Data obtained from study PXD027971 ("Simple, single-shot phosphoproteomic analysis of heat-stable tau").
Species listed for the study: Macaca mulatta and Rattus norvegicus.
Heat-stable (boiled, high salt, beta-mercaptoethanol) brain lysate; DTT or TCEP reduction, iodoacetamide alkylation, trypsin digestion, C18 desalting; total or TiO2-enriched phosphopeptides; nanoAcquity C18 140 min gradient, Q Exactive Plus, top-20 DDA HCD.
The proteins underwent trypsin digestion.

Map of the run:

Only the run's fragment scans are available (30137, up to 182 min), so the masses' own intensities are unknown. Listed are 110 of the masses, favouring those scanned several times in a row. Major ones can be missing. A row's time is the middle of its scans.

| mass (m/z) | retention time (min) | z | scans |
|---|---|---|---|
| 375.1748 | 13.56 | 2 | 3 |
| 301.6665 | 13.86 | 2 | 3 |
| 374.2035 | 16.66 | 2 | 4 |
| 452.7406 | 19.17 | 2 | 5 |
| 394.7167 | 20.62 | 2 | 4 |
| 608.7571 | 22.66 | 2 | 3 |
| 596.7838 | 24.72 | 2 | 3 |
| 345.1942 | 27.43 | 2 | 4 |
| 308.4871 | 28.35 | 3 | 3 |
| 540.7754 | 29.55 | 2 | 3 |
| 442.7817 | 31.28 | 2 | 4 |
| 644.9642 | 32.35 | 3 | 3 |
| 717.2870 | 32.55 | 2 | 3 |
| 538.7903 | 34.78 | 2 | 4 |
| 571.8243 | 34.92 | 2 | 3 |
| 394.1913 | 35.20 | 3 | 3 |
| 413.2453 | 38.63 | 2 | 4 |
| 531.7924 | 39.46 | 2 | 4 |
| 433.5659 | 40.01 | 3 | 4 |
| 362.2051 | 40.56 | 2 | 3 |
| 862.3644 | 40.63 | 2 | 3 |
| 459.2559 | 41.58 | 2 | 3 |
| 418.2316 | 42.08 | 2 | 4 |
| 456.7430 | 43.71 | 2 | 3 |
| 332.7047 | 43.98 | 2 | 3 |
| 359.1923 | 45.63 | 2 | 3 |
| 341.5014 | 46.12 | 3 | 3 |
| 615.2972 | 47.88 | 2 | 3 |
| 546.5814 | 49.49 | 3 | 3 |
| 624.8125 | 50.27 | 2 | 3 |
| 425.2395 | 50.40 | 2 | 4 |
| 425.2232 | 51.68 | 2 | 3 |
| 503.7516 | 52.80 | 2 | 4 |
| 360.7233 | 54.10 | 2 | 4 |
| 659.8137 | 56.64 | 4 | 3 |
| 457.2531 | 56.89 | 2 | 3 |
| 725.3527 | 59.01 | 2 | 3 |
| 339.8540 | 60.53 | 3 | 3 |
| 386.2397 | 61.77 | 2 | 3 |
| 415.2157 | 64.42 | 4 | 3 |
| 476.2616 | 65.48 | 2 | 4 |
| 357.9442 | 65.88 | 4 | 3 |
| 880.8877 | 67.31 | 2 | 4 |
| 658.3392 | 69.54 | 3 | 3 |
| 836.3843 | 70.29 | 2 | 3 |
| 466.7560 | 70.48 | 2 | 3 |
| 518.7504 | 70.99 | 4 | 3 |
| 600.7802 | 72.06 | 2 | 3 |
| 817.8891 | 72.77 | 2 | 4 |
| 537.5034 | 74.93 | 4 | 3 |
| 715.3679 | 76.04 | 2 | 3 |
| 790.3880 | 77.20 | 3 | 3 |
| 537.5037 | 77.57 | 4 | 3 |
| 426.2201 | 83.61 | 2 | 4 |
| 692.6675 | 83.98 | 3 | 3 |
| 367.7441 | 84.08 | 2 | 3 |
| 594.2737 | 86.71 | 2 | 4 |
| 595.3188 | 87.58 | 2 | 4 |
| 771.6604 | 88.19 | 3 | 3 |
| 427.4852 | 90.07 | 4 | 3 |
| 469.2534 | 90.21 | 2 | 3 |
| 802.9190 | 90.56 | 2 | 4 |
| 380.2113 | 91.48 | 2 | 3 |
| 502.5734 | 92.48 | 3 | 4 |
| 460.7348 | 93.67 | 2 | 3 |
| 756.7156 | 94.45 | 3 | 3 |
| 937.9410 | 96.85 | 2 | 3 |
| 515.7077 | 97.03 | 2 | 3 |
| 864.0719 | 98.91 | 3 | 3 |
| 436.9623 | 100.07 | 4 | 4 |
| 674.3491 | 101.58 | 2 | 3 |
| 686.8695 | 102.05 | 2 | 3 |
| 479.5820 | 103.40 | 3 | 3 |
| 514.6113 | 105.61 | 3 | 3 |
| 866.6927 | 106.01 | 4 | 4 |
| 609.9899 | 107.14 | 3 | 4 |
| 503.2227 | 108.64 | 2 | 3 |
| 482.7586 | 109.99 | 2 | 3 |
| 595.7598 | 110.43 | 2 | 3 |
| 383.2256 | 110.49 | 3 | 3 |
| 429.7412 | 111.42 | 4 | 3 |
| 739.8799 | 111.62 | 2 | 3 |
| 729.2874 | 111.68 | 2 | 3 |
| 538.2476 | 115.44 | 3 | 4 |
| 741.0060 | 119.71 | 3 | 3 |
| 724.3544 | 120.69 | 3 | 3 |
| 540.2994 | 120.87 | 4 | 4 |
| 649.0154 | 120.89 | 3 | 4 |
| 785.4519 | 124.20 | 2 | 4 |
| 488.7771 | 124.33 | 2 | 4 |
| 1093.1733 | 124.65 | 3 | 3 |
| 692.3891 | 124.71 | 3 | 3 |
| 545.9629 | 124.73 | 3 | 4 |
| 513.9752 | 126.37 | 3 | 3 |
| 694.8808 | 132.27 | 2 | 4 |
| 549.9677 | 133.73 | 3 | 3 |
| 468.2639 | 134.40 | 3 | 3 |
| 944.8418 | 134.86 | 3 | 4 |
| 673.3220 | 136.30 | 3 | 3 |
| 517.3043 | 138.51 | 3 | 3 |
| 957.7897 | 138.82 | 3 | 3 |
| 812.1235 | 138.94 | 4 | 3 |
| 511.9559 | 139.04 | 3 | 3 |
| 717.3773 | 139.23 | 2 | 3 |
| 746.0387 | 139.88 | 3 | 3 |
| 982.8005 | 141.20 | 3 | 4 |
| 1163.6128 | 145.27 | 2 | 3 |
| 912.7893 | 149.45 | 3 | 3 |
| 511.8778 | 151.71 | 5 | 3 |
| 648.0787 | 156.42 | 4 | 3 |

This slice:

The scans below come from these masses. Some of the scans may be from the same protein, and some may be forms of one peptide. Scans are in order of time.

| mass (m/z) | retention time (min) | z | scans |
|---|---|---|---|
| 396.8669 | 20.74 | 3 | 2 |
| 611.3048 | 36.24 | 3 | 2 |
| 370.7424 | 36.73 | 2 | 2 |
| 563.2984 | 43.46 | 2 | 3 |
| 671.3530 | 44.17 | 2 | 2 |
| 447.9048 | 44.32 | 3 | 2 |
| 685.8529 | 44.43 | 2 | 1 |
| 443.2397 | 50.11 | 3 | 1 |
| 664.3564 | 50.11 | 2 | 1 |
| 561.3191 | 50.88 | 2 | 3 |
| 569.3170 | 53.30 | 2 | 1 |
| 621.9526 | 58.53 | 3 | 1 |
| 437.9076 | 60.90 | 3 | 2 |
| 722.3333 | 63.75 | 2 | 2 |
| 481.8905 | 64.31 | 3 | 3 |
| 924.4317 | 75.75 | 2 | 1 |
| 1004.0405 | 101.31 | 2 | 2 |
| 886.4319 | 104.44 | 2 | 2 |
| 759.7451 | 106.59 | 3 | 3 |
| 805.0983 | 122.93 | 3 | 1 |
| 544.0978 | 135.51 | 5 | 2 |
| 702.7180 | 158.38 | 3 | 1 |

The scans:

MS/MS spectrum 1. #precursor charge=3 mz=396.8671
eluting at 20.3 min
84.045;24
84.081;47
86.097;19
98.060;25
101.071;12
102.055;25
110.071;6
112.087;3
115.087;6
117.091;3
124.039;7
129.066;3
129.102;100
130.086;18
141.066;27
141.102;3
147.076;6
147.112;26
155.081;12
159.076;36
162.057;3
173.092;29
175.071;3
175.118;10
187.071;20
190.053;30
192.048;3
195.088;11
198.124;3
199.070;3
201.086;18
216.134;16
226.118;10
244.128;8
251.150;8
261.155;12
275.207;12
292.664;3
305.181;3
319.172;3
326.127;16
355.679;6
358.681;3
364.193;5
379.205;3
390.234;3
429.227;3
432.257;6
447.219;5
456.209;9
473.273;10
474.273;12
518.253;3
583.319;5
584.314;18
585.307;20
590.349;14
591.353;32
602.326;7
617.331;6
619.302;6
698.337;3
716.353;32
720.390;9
Top hit: GEASKPTAADNK (confidence 99%)
Peak labels: {"129.102": "y1-H2O", "84.081": "imm K-NH3", "159.076": "a2", "716.353": "y7", "147.112": "y1", "102.055": "imm E", "84.045": "imm E-H2O", "187.071": "b2", "130.086": "y1-NH3", "261.155": "y2", "456.209": "b5-NH3", "244.128": "y2-NH3", "619.302": "y6", "447.219": "y4", "698.337": "y7-H2O", "358.681": "y7++", "518.253": "y5"}

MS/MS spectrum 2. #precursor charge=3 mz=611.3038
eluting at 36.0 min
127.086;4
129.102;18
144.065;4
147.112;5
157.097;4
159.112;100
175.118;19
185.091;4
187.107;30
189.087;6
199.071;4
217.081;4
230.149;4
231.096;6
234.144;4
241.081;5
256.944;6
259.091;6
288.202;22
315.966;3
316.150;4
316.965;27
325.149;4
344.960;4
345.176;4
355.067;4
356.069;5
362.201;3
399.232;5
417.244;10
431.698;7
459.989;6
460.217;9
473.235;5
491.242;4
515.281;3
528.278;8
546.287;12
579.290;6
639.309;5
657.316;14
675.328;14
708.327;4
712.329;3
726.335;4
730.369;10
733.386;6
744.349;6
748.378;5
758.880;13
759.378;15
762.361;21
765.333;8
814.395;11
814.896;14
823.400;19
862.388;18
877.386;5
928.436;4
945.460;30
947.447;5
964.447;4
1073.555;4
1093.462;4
Top hit: SVEGPSTTKPDNKEQSK (confidence 99%)
Peak labels: {"159.112": "a2", "945.460": "y8", "187.107": "b2", "823.400": "y15++", "129.102": "y1-H2O", "759.378": "y14++ 13C", "814.896": "y15-NH3++", "758.880": "y14++", "814.395": "y15-H2O++", "730.369": "y13++", "528.278": "y9-H2O++", "189.087": "int ST", "579.290": "y10-NH3++", "733.386": "y6", "147.112": "y1", "473.235": "y8++", "491.242": "y4", "234.144": "y2", "345.176": "y3-NH3", "157.097": "int PS-CO", "928.436": "y8-NH3", "1073.555": "y9", "230.149": "int TK", "185.091": "int PS", "316.150": "b3", "362.201": "y3", "515.281": "int PSTTK"}

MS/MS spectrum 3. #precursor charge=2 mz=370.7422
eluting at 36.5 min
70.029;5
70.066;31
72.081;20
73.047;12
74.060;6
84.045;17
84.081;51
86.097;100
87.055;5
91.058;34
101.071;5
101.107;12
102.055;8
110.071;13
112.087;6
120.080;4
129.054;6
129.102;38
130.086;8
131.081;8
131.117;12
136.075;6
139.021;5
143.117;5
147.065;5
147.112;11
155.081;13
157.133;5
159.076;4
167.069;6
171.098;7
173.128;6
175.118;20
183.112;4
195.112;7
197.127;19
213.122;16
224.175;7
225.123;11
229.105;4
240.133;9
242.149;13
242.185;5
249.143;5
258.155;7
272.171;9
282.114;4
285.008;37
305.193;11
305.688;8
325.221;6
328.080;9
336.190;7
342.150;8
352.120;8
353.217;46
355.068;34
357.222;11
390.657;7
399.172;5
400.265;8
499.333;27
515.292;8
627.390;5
Top hit: LGAVPKR (confidence 85%) / anything else (confidence 15%)
Peak labels: {"86.097": "imm L/I", "84.081": "imm K-NH3", "70.066": "imm P", "499.333": "y4", "175.118": "y1", "72.081": "imm V", "242.149": "b3", "101.107": "imm K", "400.265": "y3", "305.688": "y6-NH3++", "325.221": "int VPK", "112.087": "imm R-NH3", "143.117": "a2", "627.390": "y6"}

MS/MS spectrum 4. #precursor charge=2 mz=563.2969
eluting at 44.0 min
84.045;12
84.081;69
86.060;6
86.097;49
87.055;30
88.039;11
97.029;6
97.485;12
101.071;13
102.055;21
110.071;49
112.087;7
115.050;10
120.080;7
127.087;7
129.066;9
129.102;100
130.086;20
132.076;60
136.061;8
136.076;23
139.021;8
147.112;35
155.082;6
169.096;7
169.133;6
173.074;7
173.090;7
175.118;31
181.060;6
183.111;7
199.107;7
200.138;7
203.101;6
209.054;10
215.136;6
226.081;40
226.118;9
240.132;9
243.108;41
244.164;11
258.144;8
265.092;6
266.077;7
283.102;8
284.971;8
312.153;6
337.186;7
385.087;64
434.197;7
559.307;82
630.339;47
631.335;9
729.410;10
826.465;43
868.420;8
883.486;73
Top hit: NQGPVAPESVK (confidence 99%)
Peak labels: {"129.102": "y1-H2O", "559.307": "y5", "883.486": "y9", "84.081": "imm K-NH3", "630.339": "y6", "826.465": "y8", "243.108": "b2", "226.081": "b2-NH3", "147.112": "y1", "87.055": "a1", "102.055": "imm E", "130.086": "y1-NH3", "101.071": "imm Q", "84.045": "imm E-H2O", "729.410": "y7", "283.102": "b3-NH3"}

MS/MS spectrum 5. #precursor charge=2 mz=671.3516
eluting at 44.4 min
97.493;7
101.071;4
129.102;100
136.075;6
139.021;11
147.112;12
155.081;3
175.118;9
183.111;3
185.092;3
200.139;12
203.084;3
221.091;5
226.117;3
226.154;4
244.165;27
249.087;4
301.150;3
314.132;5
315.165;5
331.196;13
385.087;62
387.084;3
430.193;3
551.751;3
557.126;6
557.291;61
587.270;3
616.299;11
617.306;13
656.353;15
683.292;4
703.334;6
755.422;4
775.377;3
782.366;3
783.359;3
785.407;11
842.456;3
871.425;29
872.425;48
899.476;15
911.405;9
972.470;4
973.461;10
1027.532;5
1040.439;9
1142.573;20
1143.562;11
Top hit: AKDQGSVVPESPK (confidence 99%)
Peak labels: {"129.102": "y1-H2O", "557.291": "y5", "244.165": "y2", "1142.573": "y11", "899.476": "y9", "656.353": "y6", "331.196": "y3", "200.139": "b2", "147.112": "y1", "785.407": "b8", "1027.532": "y10", "315.165": "b3", "314.132": "int PES", "755.422": "y7", "101.071": "imm Q", "226.154": "y2-H2O", "587.270": "b6", "842.456": "y8", "183.111": "b2-NH3"}
Probable second peptide in the scan: GYM(+15.99)TPASPAGSER [z=2] - y1 175.118, b2 221.091, y6 616.299, y7 703.334, y9 871.425, y10 972.470

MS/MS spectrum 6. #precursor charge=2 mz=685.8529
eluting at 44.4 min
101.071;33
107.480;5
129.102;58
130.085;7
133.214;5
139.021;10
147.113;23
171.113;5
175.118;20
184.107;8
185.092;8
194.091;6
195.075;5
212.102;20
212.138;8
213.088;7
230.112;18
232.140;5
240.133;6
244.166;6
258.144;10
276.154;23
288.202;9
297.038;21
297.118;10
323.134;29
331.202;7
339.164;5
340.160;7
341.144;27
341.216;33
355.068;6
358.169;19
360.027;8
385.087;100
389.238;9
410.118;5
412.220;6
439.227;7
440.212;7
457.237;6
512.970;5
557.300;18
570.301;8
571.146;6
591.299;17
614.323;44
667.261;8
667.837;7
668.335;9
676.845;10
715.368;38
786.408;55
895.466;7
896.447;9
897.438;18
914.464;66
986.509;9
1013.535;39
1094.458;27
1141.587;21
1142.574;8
Top hit: QTQVQATGPEVGR (confidence 99%)
Peak labels: {"914.464": "y9", "786.408": "y8", "614.323": "y6", "1013.535": "y10", "715.368": "y7", "101.071": "a1", "341.144": "b3-NH3", "1141.587": "y11", "175.118": "y1", "212.102": "b2-H2O", "358.169": "b3", "557.300": "y5", "230.112": "b2", "897.438": "y9-NH3", "676.845": "parent-H2O++", "896.447": "y9-H2O", "440.212": "b4-NH3", "340.160": "b3-H2O", "213.088": "b2-NH3", "439.227": "b4-H2O", "457.237": "b4", "232.140": "y2"}

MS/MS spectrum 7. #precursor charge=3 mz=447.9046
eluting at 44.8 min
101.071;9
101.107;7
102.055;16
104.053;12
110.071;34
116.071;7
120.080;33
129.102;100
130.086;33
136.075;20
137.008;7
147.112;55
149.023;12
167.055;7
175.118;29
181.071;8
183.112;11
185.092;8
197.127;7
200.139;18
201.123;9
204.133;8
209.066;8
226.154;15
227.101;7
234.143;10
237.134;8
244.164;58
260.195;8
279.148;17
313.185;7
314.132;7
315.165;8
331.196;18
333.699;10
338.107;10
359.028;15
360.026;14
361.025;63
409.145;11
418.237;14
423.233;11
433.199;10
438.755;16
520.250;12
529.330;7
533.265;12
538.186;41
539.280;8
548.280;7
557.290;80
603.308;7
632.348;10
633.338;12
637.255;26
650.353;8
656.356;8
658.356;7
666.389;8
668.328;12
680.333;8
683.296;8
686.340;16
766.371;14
The same neutral mass as scan 5, at another charge and at about the same time. Recurring here: that scan's b2, b3, y1, y2, y3, y5 and y6.
Top hit: AKDQGSVVPESPK (confidence 99%)
Peak labels: {"129.102": "y1-H2O", "557.290": "y5", "244.164": "y2", "147.112": "y1", "130.086": "y1-NH3", "331.196": "y3", "200.139": "b2", "279.148": "y5++", "686.340": "b7", "102.055": "imm E", "226.154": "y2-H2O", "668.328": "b7-H2O", "183.112": "b2-NH3", "101.071": "imm Q", "656.356": "y6", "539.280": "y5-H2O", "315.165": "b3", "313.185": "y3-H2O", "314.132": "int PES", "101.107": "imm K"}

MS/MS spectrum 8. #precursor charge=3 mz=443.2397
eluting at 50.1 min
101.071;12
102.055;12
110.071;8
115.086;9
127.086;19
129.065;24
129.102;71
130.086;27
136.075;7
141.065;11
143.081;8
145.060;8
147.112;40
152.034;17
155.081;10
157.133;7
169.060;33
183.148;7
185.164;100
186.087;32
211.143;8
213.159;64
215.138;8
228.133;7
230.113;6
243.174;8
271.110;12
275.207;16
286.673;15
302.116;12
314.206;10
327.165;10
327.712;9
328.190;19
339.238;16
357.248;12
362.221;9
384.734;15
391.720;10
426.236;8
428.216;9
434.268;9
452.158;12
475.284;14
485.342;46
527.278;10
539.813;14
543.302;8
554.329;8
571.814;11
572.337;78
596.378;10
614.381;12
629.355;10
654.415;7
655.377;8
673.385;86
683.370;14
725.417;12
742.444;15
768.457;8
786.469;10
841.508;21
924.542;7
Top hit: GQGPM(+15.99)VQEPLKK (confidence 99%)
Peak labels: {"129.102": "y1-H2O", "485.342": "y4", "147.112": "y1", "169.060": "b2-NH3", "186.087": "b2", "130.086": "y1-NH3", "841.508": "y7", "275.207": "y2", "339.238": "int PLK", "742.444": "y6", "539.813": "y10-CH4SO++", "101.071": "imm Q", "102.055": "imm E", "614.381": "y5", "725.417": "y6-NH3", "302.116": "int GPM(+15.99)", "571.814": "y10++", "596.378": "y5-H2O", "243.174": "y4++", "543.302": "y9++", "924.542": "y8-CH4SO"}

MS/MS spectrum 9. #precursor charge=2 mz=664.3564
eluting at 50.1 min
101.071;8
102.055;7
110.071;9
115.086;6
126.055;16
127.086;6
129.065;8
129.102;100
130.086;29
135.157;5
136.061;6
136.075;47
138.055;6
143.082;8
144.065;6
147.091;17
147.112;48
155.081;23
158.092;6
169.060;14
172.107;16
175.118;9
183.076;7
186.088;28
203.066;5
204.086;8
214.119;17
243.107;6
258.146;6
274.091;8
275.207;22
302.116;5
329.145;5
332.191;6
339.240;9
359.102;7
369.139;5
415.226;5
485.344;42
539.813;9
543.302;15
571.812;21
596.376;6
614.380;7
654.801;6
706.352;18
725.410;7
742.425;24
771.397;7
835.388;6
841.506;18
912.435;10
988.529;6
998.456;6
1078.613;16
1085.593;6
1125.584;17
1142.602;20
The same neutral mass as scan 8, at another charge and at about the same time. The peaks in common include scan 8's b2, y1, y2, y4, y5, y7, y9++ and y10++.
Top hit: GQGPM(+15.99)VQEPLKK (confidence 99%)
Peak labels: {"129.102": "y1-H2O", "147.112": "y1", "485.344": "y4", "130.086": "y1-NH3", "186.088": "b2", "275.207": "y2", "571.812": "y10++", "1142.602": "y10", "841.506": "y7", "1125.584": "y10-NH3", "1078.613": "y10-CH4SO", "543.302": "y9++", "169.060": "b2-NH3", "539.813": "y10-CH4SO++", "339.240": "int PLK", "101.071": "imm Q", "102.055": "imm E", "614.380": "y5", "725.410": "y6-NH3", "158.092": "a2", "1085.593": "y9", "988.529": "y8", "596.376": "y5-H2O", "243.107": "b3", "302.116": "int GPM(+15.99)"}

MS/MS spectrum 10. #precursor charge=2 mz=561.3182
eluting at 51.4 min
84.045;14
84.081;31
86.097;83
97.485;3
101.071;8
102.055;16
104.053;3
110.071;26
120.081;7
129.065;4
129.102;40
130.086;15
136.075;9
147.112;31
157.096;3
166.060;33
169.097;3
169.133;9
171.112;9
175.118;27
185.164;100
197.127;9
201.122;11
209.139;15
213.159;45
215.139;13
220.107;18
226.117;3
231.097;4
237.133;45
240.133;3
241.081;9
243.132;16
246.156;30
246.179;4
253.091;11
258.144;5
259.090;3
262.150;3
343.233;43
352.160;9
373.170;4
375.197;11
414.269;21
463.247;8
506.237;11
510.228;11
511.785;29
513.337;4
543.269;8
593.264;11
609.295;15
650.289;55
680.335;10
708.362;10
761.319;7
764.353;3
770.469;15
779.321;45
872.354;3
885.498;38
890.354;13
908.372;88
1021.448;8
Top hit: VHDSAVVAPVK (confidence 99%)
Peak labels: {"237.133": "b2", "343.233": "y3", "129.102": "y1-H2O", "885.498": "y9", "84.081": "imm K-NH3", "147.112": "y1", "511.785": "y10++", "110.071": "imm H", "414.269": "y4", "609.295": "b6", "209.139": "a2", "770.469": "y8", "130.086": "y1-NH3", "510.228": "b5", "708.362": "b7", "352.160": "b3", "258.144": "int SAV", "373.170": "int DSAV", "513.337": "y5", "246.179": "y2", "240.133": "int SAV-H2O"}
Probable second peptide in the scan: VLEEGSMEAR [z=2] - y1 175.118, b2 213.159, y2 246.156, y3 375.197, y4 506.237, y5 593.264, y6 650.289, y8 908.372

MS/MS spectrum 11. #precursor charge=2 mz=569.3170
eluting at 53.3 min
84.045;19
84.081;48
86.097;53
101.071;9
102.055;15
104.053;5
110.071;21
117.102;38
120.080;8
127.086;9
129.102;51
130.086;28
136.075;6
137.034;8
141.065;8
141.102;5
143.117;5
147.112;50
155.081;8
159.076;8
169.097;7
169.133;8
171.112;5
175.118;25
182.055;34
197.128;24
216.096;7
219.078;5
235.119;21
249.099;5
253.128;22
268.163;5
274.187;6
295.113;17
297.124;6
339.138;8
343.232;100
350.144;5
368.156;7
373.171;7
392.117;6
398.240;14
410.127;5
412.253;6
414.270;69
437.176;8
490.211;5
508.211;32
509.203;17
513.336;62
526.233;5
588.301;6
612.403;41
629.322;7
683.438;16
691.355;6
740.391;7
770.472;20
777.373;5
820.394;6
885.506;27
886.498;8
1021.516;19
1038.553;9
Compared with scan 10, the neutral mass is about 16.00 Da heavier. Shared peaks include that scan's y1, y3, y4, y5, y8 and y9. Moved by the same mass: that scan's b2 to 253.128, b3 to 368.156.
Top hit: VH(+15.99)DSAVVAPVK (confidence 90%)
Peak labels: {"343.232": "y3", "414.270": "y4", "513.336": "y5", "129.102": "y1-H2O", "147.112": "y1", "84.081": "imm K-NH3", "612.403": "y6", "508.211": "b5-H2O", "130.086": "y1-NH3", "885.506": "y9", "197.128": "int PV", "253.128": "b2", "110.071": "imm H", "235.119": "b2-H2O", "770.472": "y8", "1021.516": "y10-NH3", "683.438": "y7", "1038.553": "y10", "159.076": "int SA", "169.133": "int PV-CO", "437.176": "b4-H2O", "141.065": "int SA-H2O", "169.097": "int AP", "368.156": "b3", "373.171": "int DSAV", "143.117": "int AV-CO", "141.102": "int AP-CO", "171.112": "int AV", "350.144": "b3-H2O", "268.163": "int VAP"}

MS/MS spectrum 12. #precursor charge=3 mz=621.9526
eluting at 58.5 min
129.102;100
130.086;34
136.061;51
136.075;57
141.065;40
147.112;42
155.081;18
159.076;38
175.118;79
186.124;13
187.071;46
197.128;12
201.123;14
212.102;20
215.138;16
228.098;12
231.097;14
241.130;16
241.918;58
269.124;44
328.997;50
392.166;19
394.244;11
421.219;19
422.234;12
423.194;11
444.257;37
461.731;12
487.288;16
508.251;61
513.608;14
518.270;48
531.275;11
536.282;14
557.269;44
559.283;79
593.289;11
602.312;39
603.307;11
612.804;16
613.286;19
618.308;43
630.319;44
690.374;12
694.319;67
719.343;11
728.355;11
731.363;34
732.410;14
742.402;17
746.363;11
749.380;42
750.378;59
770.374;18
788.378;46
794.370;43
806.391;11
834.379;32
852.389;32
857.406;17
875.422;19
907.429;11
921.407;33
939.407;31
Top hit: GGPGPGLGSGSTSGTADSVM(+15.99)R (confidence 99%)
Peak labels: {"175.118": "y1", "559.283": "y5-CH4SO", "694.319": "y6", "508.251": "y4", "518.270": "b7-H2O", "630.319": "y6-CH4SO", "269.124": "b4", "444.257": "y4-CH4SO", "731.363": "y7-CH4SO", "921.407": "y9-H2O", "852.389": "y8", "834.379": "y8-H2O", "939.407": "y9", "212.102": "b3", "421.219": "y3", "875.422": "y19++", "241.130": "a4", "536.282": "b7", "719.343": "b10-H2O", "907.429": "b12-H2O", "423.194": "b6", "806.391": "b11-H2O"}

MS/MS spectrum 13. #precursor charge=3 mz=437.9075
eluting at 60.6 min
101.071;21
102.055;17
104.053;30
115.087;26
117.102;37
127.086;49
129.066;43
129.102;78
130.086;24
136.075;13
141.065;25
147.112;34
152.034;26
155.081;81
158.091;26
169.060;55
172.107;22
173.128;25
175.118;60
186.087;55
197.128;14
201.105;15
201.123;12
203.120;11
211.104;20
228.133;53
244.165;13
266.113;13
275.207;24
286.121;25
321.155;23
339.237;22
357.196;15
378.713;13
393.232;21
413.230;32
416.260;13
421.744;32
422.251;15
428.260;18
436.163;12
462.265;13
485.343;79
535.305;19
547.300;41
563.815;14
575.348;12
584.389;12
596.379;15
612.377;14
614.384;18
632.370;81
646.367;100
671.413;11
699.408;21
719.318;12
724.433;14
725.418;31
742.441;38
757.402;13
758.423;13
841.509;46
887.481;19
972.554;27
Against scan 8, this peptide measures about 16.00 Da lighter. Recurring here: that scan's b2, y1, y2, y4, y5, y6 and y7. Shifted by that mass, divided by the ion's charge: scan 8's y9++ to 535.305, y10++ to 563.815.
Top hit: GQGPMVQEPLKK (confidence 99%)
Peak labels: {"485.343": "y4", "129.102": "y1-H2O", "169.060": "b2-NH3", "186.087": "b2", "841.509": "y7", "742.441": "y6", "147.112": "y1", "725.418": "y6-NH3", "104.053": "imm M", "972.554": "y8", "158.091": "a2", "286.121": "int GPM", "130.086": "y1-NH3", "275.207": "y2", "339.237": "int PLK", "101.071": "imm Q", "535.305": "y9++", "614.384": "y5", "102.055": "imm E", "596.379": "y5-H2O", "563.815": "y10++", "724.433": "y6-H2O"}

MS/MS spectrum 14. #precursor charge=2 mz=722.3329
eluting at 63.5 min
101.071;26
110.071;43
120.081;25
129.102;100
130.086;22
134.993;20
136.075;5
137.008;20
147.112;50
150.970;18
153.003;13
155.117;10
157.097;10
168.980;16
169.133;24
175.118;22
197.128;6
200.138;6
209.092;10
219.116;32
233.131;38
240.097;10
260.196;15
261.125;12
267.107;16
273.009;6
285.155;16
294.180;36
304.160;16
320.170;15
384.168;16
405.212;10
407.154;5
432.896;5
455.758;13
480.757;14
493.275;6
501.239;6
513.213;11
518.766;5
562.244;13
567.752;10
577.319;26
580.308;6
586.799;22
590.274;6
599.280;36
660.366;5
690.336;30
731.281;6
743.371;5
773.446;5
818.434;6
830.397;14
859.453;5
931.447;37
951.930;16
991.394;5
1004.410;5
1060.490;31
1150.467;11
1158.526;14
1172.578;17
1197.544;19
Top hit: M(+15.99)VHETSYSAQFK (confidence 99%)
Peak labels: {"129.102": "y1-H2O", "147.112": "y1", "110.071": "imm H", "931.447": "y8", "294.180": "y2", "599.280": "y10++", "219.116": "a2", "1060.490": "y9", "101.071": "imm Q", "120.081": "imm F", "130.086": "y1-NH3", "1197.544": "y10", "384.168": "b3", "320.170": "b3-CH4SO", "830.397": "y7", "1150.467": "b10", "513.213": "b4", "405.212": "y3-NH3", "493.275": "y4", "590.274": "y10-H2O++", "580.308": "y5", "136.075": "imm Y", "1004.410": "b9-H2O", "743.371": "y6"}

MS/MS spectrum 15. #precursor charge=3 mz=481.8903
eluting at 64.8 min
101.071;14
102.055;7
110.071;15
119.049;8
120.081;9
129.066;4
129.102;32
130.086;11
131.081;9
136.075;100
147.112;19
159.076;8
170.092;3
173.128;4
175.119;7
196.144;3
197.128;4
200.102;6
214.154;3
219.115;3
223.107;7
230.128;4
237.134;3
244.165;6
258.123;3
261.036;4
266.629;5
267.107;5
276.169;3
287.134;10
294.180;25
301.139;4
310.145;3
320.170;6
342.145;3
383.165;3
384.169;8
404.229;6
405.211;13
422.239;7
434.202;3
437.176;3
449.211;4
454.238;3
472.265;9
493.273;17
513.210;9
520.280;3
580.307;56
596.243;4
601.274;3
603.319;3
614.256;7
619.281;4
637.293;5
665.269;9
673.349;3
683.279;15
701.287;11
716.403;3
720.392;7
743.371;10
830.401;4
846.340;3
Same neutral mass as scan 14, in a different charge state. Recurring here: that scan's b3, b4, y1, y2, y4, y5, y6 and y7.
Top hit: M(+15.99)VHETSYSAQFK (confidence 99%)
Peak labels: {"136.075": "imm Y", "580.307": "y5", "129.102": "y1-H2O", "294.180": "y2", "147.112": "y1", "493.273": "y4", "683.279": "b6-H2O", "110.071": "imm H", "101.071": "imm Q", "405.211": "y3-NH3", "701.287": "b6", "130.086": "y1-NH3", "287.134": "int SAQ", "743.371": "y6", "131.081": "int SA-CO", "120.081": "imm F", "513.210": "b4", "159.076": "int SA", "384.169": "b3", "614.256": "b5", "422.239": "y3", "102.055": "imm E", "320.170": "b3-CH4SO", "404.229": "y3-H2O", "200.102": "int AQ", "267.107": "int HE", "637.293": "b6-CH4SO", "449.211": "b4-CH4SO", "596.243": "b5-H2O", "830.401": "y7", "237.134": "int VH", "276.169": "y2-H2O", "342.145": "b6-H2O++", "219.115": "a2", "846.340": "b7-H2O", "434.202": "int SAQF"}

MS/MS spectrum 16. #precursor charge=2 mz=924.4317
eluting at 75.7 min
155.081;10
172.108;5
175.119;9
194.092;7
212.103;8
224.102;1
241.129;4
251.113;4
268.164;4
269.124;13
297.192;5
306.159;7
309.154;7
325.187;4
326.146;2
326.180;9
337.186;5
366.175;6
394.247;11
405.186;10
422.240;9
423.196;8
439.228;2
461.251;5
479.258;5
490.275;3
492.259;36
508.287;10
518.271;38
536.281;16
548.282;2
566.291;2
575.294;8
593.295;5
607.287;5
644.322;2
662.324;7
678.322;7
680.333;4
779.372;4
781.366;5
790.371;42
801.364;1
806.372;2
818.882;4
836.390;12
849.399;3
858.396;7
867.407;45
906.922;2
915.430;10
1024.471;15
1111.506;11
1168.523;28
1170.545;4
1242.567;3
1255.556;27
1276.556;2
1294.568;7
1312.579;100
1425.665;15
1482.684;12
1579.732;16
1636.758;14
Against scan 12, this peptide measures about 15.99 Da lighter. Shared peaks include scan 12's b3, b4, b6, b7 and y1. Moved by the same mass: scan 12's y4 to 492.259, y6 to 678.322, y8 to 836.390.
Top hit: GGPGPGLGSGSTSGTADSVMR (confidence 99%)
Peak labels: {"1312.579": "y14", "867.407": "y19++", "790.371": "y17++", "518.271": "b7-H2O", "492.259": "y4", "1168.523": "y12", "1255.556": "y13", "1579.732": "y17", "536.281": "b7", "1024.471": "y10", "1425.665": "y15", "1636.758": "y18", "269.124": "b4", "836.390": "y8", "1482.684": "y16", "1111.506": "y11", "508.287": "a7", "405.186": "b6-H2O", "155.081": "int GP", "915.430": "parent-H2O++", "175.119": "y1", "422.240": "int PGPGL", "212.103": "b3", "423.196": "b6", "575.294": "b8-H2O", "662.324": "b9-H2O", "309.154": "int GPGP", "306.159": "y2", "194.092": "b3-H2O", "1294.568": "y14-H2O", "678.322": "y6", "858.396": "y19-H2O++", "366.175": "b5", "607.287": "y5", "781.366": "y17-H2O++", "479.258": "int PGPGLG", "1170.545": "b15", "268.164": "int PGL", "241.129": "a4", "779.372": "y7", "251.113": "b4-H2O", "818.882": "y18++", "325.187": "int GPGL", "680.333": "b9", "806.372": "b11-H2O"}

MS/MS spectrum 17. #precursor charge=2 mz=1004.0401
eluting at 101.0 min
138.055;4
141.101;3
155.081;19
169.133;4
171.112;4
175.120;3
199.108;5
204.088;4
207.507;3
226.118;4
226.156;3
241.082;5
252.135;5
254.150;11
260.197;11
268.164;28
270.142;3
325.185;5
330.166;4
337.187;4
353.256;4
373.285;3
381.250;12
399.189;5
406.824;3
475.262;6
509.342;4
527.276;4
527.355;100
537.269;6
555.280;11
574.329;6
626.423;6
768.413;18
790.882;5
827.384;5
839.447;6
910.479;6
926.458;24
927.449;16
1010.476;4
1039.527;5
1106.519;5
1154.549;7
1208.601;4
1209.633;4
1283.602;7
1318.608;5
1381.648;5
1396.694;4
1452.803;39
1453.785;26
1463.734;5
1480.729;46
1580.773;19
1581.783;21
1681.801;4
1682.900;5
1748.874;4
Top hit: GPVATEPDKDQGSVVPGLLK (confidence 90%)
Peak labels: {"527.355": "y5", "1480.729": "b15", "1452.803": "y14", "268.164": "int PVA", "155.081": "b2", "381.250": "int PGLL", "254.150": "b3", "555.280": "b6", "260.197": "y2", "626.423": "y6", "537.269": "b6-H2O", "1682.900": "y16", "325.185": "b4", "399.189": "int ATEP", "1381.648": "b14", "1010.476": "b10", "171.112": "int VA", "373.285": "y3", "226.156": "a3"}

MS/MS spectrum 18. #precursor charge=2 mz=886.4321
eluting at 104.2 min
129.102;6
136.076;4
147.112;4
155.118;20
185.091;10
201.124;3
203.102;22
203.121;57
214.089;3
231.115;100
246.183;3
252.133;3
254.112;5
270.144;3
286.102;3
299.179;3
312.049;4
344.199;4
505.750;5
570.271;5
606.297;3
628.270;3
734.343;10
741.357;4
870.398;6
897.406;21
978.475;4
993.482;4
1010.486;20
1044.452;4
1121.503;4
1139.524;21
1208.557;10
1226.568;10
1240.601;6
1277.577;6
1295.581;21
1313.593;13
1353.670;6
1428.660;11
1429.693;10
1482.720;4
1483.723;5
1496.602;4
Top hit: VMIPTAPHTEYIESSP (confidence 90%)
Peak labels: {"231.115": "b2", "203.121": "a2", "203.102": "y2", "1313.593": "y12-H2O", "1428.660": "y13", "185.091": "y2-H2O", "1353.670": "b12", "1240.601": "b11", "1483.723": "b13 13C", "344.199": "b3", "741.357": "int PHTEYI", "1482.720": "b13", "136.076": "imm Y", "1044.452": "y9-H2O", "270.144": "int PTA", "628.270": "int PHTEY", "252.133": "int PTA-H2O"}

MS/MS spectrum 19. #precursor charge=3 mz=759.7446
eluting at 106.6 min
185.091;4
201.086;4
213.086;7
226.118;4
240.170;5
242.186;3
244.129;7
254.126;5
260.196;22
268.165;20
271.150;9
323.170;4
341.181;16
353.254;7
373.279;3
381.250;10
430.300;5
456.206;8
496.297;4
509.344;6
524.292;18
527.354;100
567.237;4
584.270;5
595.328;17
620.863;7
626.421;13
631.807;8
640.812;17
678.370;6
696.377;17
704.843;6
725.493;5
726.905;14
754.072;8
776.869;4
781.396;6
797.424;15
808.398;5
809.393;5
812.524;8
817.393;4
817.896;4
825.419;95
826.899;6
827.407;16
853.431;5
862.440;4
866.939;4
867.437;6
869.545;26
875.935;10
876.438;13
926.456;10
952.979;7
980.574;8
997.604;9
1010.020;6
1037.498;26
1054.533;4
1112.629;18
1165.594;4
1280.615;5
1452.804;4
Relative to scan 17, the neutral mass is about 270.15 Da heavier. The peaks in common include that scan's y2, y3, y5, y6 and y14. Shifted by that mass: that scan's b3 to 524.292 (b5 here), b4 to 595.328 (b6 here), b6 to 825.419 (b8 here), b10 to 1280.615 (b12 here).
Top hit: NRGPVATEPDKDQGSVVPGLLK (confidence 99%)
Peak labels: {"527.354": "y5", "825.419": "b8", "1037.498": "b10", "869.545": "y9", "260.196": "y2", "268.165": "int PVA", "1112.629": "y11", "524.292": "b5", "595.328": "b6", "696.377": "b7", "640.812": "b12++", "341.181": "int PDK", "797.424": "a8", "726.905": "y14++", "876.438": "b17++ 13C", "626.421": "y6", "381.250": "int PGLL", "875.935": "b17++", "997.604": "y10", "271.150": "b2", "456.206": "int PDKD", "631.807": "b12-H2O++", "812.524": "y8", "980.574": "y10-NH3", "754.072": "parent-NH3+++", "952.979": "b19++", "620.863": "y12++", "244.129": "int DK", "213.086": "int PD", "704.843": "b13++", "867.437": "b17-H2O++ 13C", "584.270": "int PDKDQ", "1280.615": "b12", "808.398": "b8-NH3", "254.126": "b2-NH3", "725.493": "y7", "430.300": "y4", "866.939": "b17-H2O++", "776.869": "b15++", "817.896": "b16-NH3++", "1452.804": "y14", "496.297": "a5", "1165.594": "b11", "185.091": "int PD-CO", "817.393": "b16-H2O++", "242.186": "y2-H2O", "373.279": "y3"}

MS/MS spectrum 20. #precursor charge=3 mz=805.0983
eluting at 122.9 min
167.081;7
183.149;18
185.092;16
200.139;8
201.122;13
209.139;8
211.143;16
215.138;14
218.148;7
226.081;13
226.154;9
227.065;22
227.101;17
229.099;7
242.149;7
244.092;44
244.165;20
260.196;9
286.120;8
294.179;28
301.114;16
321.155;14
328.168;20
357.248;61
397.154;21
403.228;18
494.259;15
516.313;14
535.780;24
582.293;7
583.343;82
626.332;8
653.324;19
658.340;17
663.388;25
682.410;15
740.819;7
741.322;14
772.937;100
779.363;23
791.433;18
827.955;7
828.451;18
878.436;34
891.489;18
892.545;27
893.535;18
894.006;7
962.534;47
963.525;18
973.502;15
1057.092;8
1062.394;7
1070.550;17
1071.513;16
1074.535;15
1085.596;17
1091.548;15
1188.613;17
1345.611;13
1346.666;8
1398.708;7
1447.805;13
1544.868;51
Top hit: DQGPMVLQPPKN(+0.98)QSPIVPEPLK (confidence 60%) / DQGPMVLQPPKNQ(+0.98)SPIVPEPLK (confidence 25%)
Peak labels, taking the likeliest candidate: {"772.937": "y14++", "583.343": "y5", "357.248": "y3", "1544.868": "y14", "244.092": "b2", "892.545": "y8", "227.065": "b2-NH3", "328.168": "int PMV", "653.324": "int PPKN(+0.98)QS", "183.149": "int PI-CO", "828.451": "y15-NH3++", "1085.596": "y20++", "227.101": "int PE", "185.092": "int SP", "211.143": "int PI", "301.114": "b3", "682.410": "y6", "1447.805": "y13", "226.081": "b2-H2O", "226.154": "int PK", "260.196": "y2", "286.120": "int GPM", "1057.092": "y19++", "167.081": "int SP-H2O", "242.149": "int LQ", "827.955": "y15-H2O++", "229.099": "int PM"}

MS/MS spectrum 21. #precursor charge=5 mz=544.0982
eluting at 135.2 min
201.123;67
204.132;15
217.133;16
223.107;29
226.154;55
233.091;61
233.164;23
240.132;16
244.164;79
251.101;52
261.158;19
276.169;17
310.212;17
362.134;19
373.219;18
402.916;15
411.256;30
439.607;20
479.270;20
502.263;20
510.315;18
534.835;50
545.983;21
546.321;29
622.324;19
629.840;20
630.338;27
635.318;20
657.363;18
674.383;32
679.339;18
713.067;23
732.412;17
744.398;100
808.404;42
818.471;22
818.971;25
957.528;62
Top hit: SLYSEPFKEPPKVEKPSVQSSKPK (confidence 90%)
Peak labels: {"244.164": "y2", "201.123": "b2", "957.528": "y9", "226.154": "y2-H2O", "674.383": "y6", "546.321": "y5", "818.971": "y15++ 13C", "713.067": "y19+++", "818.471": "y15++", "545.983": "y15+++", "502.263": "int EPFK", "479.270": "y9++", "373.219": "int PFK"}

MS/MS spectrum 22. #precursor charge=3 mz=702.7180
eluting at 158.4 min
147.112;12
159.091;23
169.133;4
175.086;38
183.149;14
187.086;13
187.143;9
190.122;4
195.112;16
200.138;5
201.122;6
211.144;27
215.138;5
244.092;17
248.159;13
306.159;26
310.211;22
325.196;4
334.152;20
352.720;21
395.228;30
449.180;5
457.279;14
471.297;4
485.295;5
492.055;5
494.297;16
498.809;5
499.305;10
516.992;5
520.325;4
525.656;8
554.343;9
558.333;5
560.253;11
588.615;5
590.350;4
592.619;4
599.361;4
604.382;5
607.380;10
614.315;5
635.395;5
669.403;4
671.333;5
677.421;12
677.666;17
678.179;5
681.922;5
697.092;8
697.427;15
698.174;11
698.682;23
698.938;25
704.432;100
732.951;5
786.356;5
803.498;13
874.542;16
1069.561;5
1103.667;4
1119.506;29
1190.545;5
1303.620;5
Top hit: FWN(+0.98)QLDKADIAVPLVFTK (confidence 85%) / anything else (confidence 15%)
Peak labels: {"704.432": "y6", "395.228": "y3", "1119.506": "b9", "211.144": "int PL", "306.159": "a2", "159.091": "imm W", "310.211": "int VPL", "352.720": "y6++", "334.152": "b2", "244.092": "int N(+0.98)Q", "494.297": "y4", "874.542": "y8", "457.279": "int PLVF", "183.149": "int PL-CO", "248.159": "y2", "803.498": "y7", "147.112": "y1", "560.253": "b9++", "607.380": "y5", "1303.620": "b11", "449.180": "b3", "200.138": "int KA", "590.350": "y5-NH3"}

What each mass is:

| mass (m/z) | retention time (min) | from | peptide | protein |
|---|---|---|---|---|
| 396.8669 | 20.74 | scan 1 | GEASKPTAADNK | MAP6 |
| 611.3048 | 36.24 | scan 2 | SVEGPSTTKPDNKEQSK | MAP6 |
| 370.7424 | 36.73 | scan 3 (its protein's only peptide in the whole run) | LGAVPKR | SACS (rests on one peptide) |
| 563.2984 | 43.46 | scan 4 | NQGPVAPESVK | MAP6 |
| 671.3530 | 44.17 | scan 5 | AKDQGSVVPESPK | MAP6 |
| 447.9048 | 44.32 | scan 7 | AKDQGSVVPESPK | MAP6 |
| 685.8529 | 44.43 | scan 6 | QTQVQATGPEVGR | MAP6 |
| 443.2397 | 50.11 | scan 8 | GQGPM(+15.99)VQEPLKK | MAP6 |
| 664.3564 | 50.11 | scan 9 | GQGPM(+15.99)VQEPLKK | MAP6 |
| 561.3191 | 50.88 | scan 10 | VHDSAVVAPVK | MAP6 |
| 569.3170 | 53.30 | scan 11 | VH(+15.99)DSAVVAPVK | MAP6 |
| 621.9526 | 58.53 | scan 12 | GGPGPGLGSGSTSGTADSVM(+15.99)R | MAP6 |
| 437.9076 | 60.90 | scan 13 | GQGPMVQEPLKK | MAP6 |
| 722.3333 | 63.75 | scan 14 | M(+15.99)VHETSYSAQFK | MAP6 |
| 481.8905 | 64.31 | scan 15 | M(+15.99)VHETSYSAQFK | MAP6 |
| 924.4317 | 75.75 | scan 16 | GGPGPGLGSGSTSGTADSVMR | MAP6 |
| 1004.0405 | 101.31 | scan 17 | GPVATEPDKDQGSVVPGLLK | MAP6 |
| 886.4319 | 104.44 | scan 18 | VMIPTAPHTEYIESSP | MAP6 |
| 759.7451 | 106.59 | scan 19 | NRGPVATEPDKDQGSVVPGLLK | MAP6 |
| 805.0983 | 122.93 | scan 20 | DQGPMVLQPPKN(+0.98)QSPIVPEPLK (site uncertain) | MAP6 |
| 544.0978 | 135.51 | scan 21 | SLYSEPFKEPPKVEKPSVQSSKPK | MAP6 |
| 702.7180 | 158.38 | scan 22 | FWN(+0.98)QLDKADIAVPLVFTK | MAP6 |

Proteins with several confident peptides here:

- Scans 1, 2, 4, 5, 6, 7, 8, 9, 10, 11, 12, 13, 14, 15, 16, 17, 18, 19, 20, 21 and 22: 15 peptides of Microtubule associated protein 6 (MAP6, A0A5F8AFI8). These scans cover residues 15-32, 103-123, 266-278, 331-354, 363-386, 413-429, 452-485, 549-561, 672-693, 705-726 and 777-792 of its 792 residues.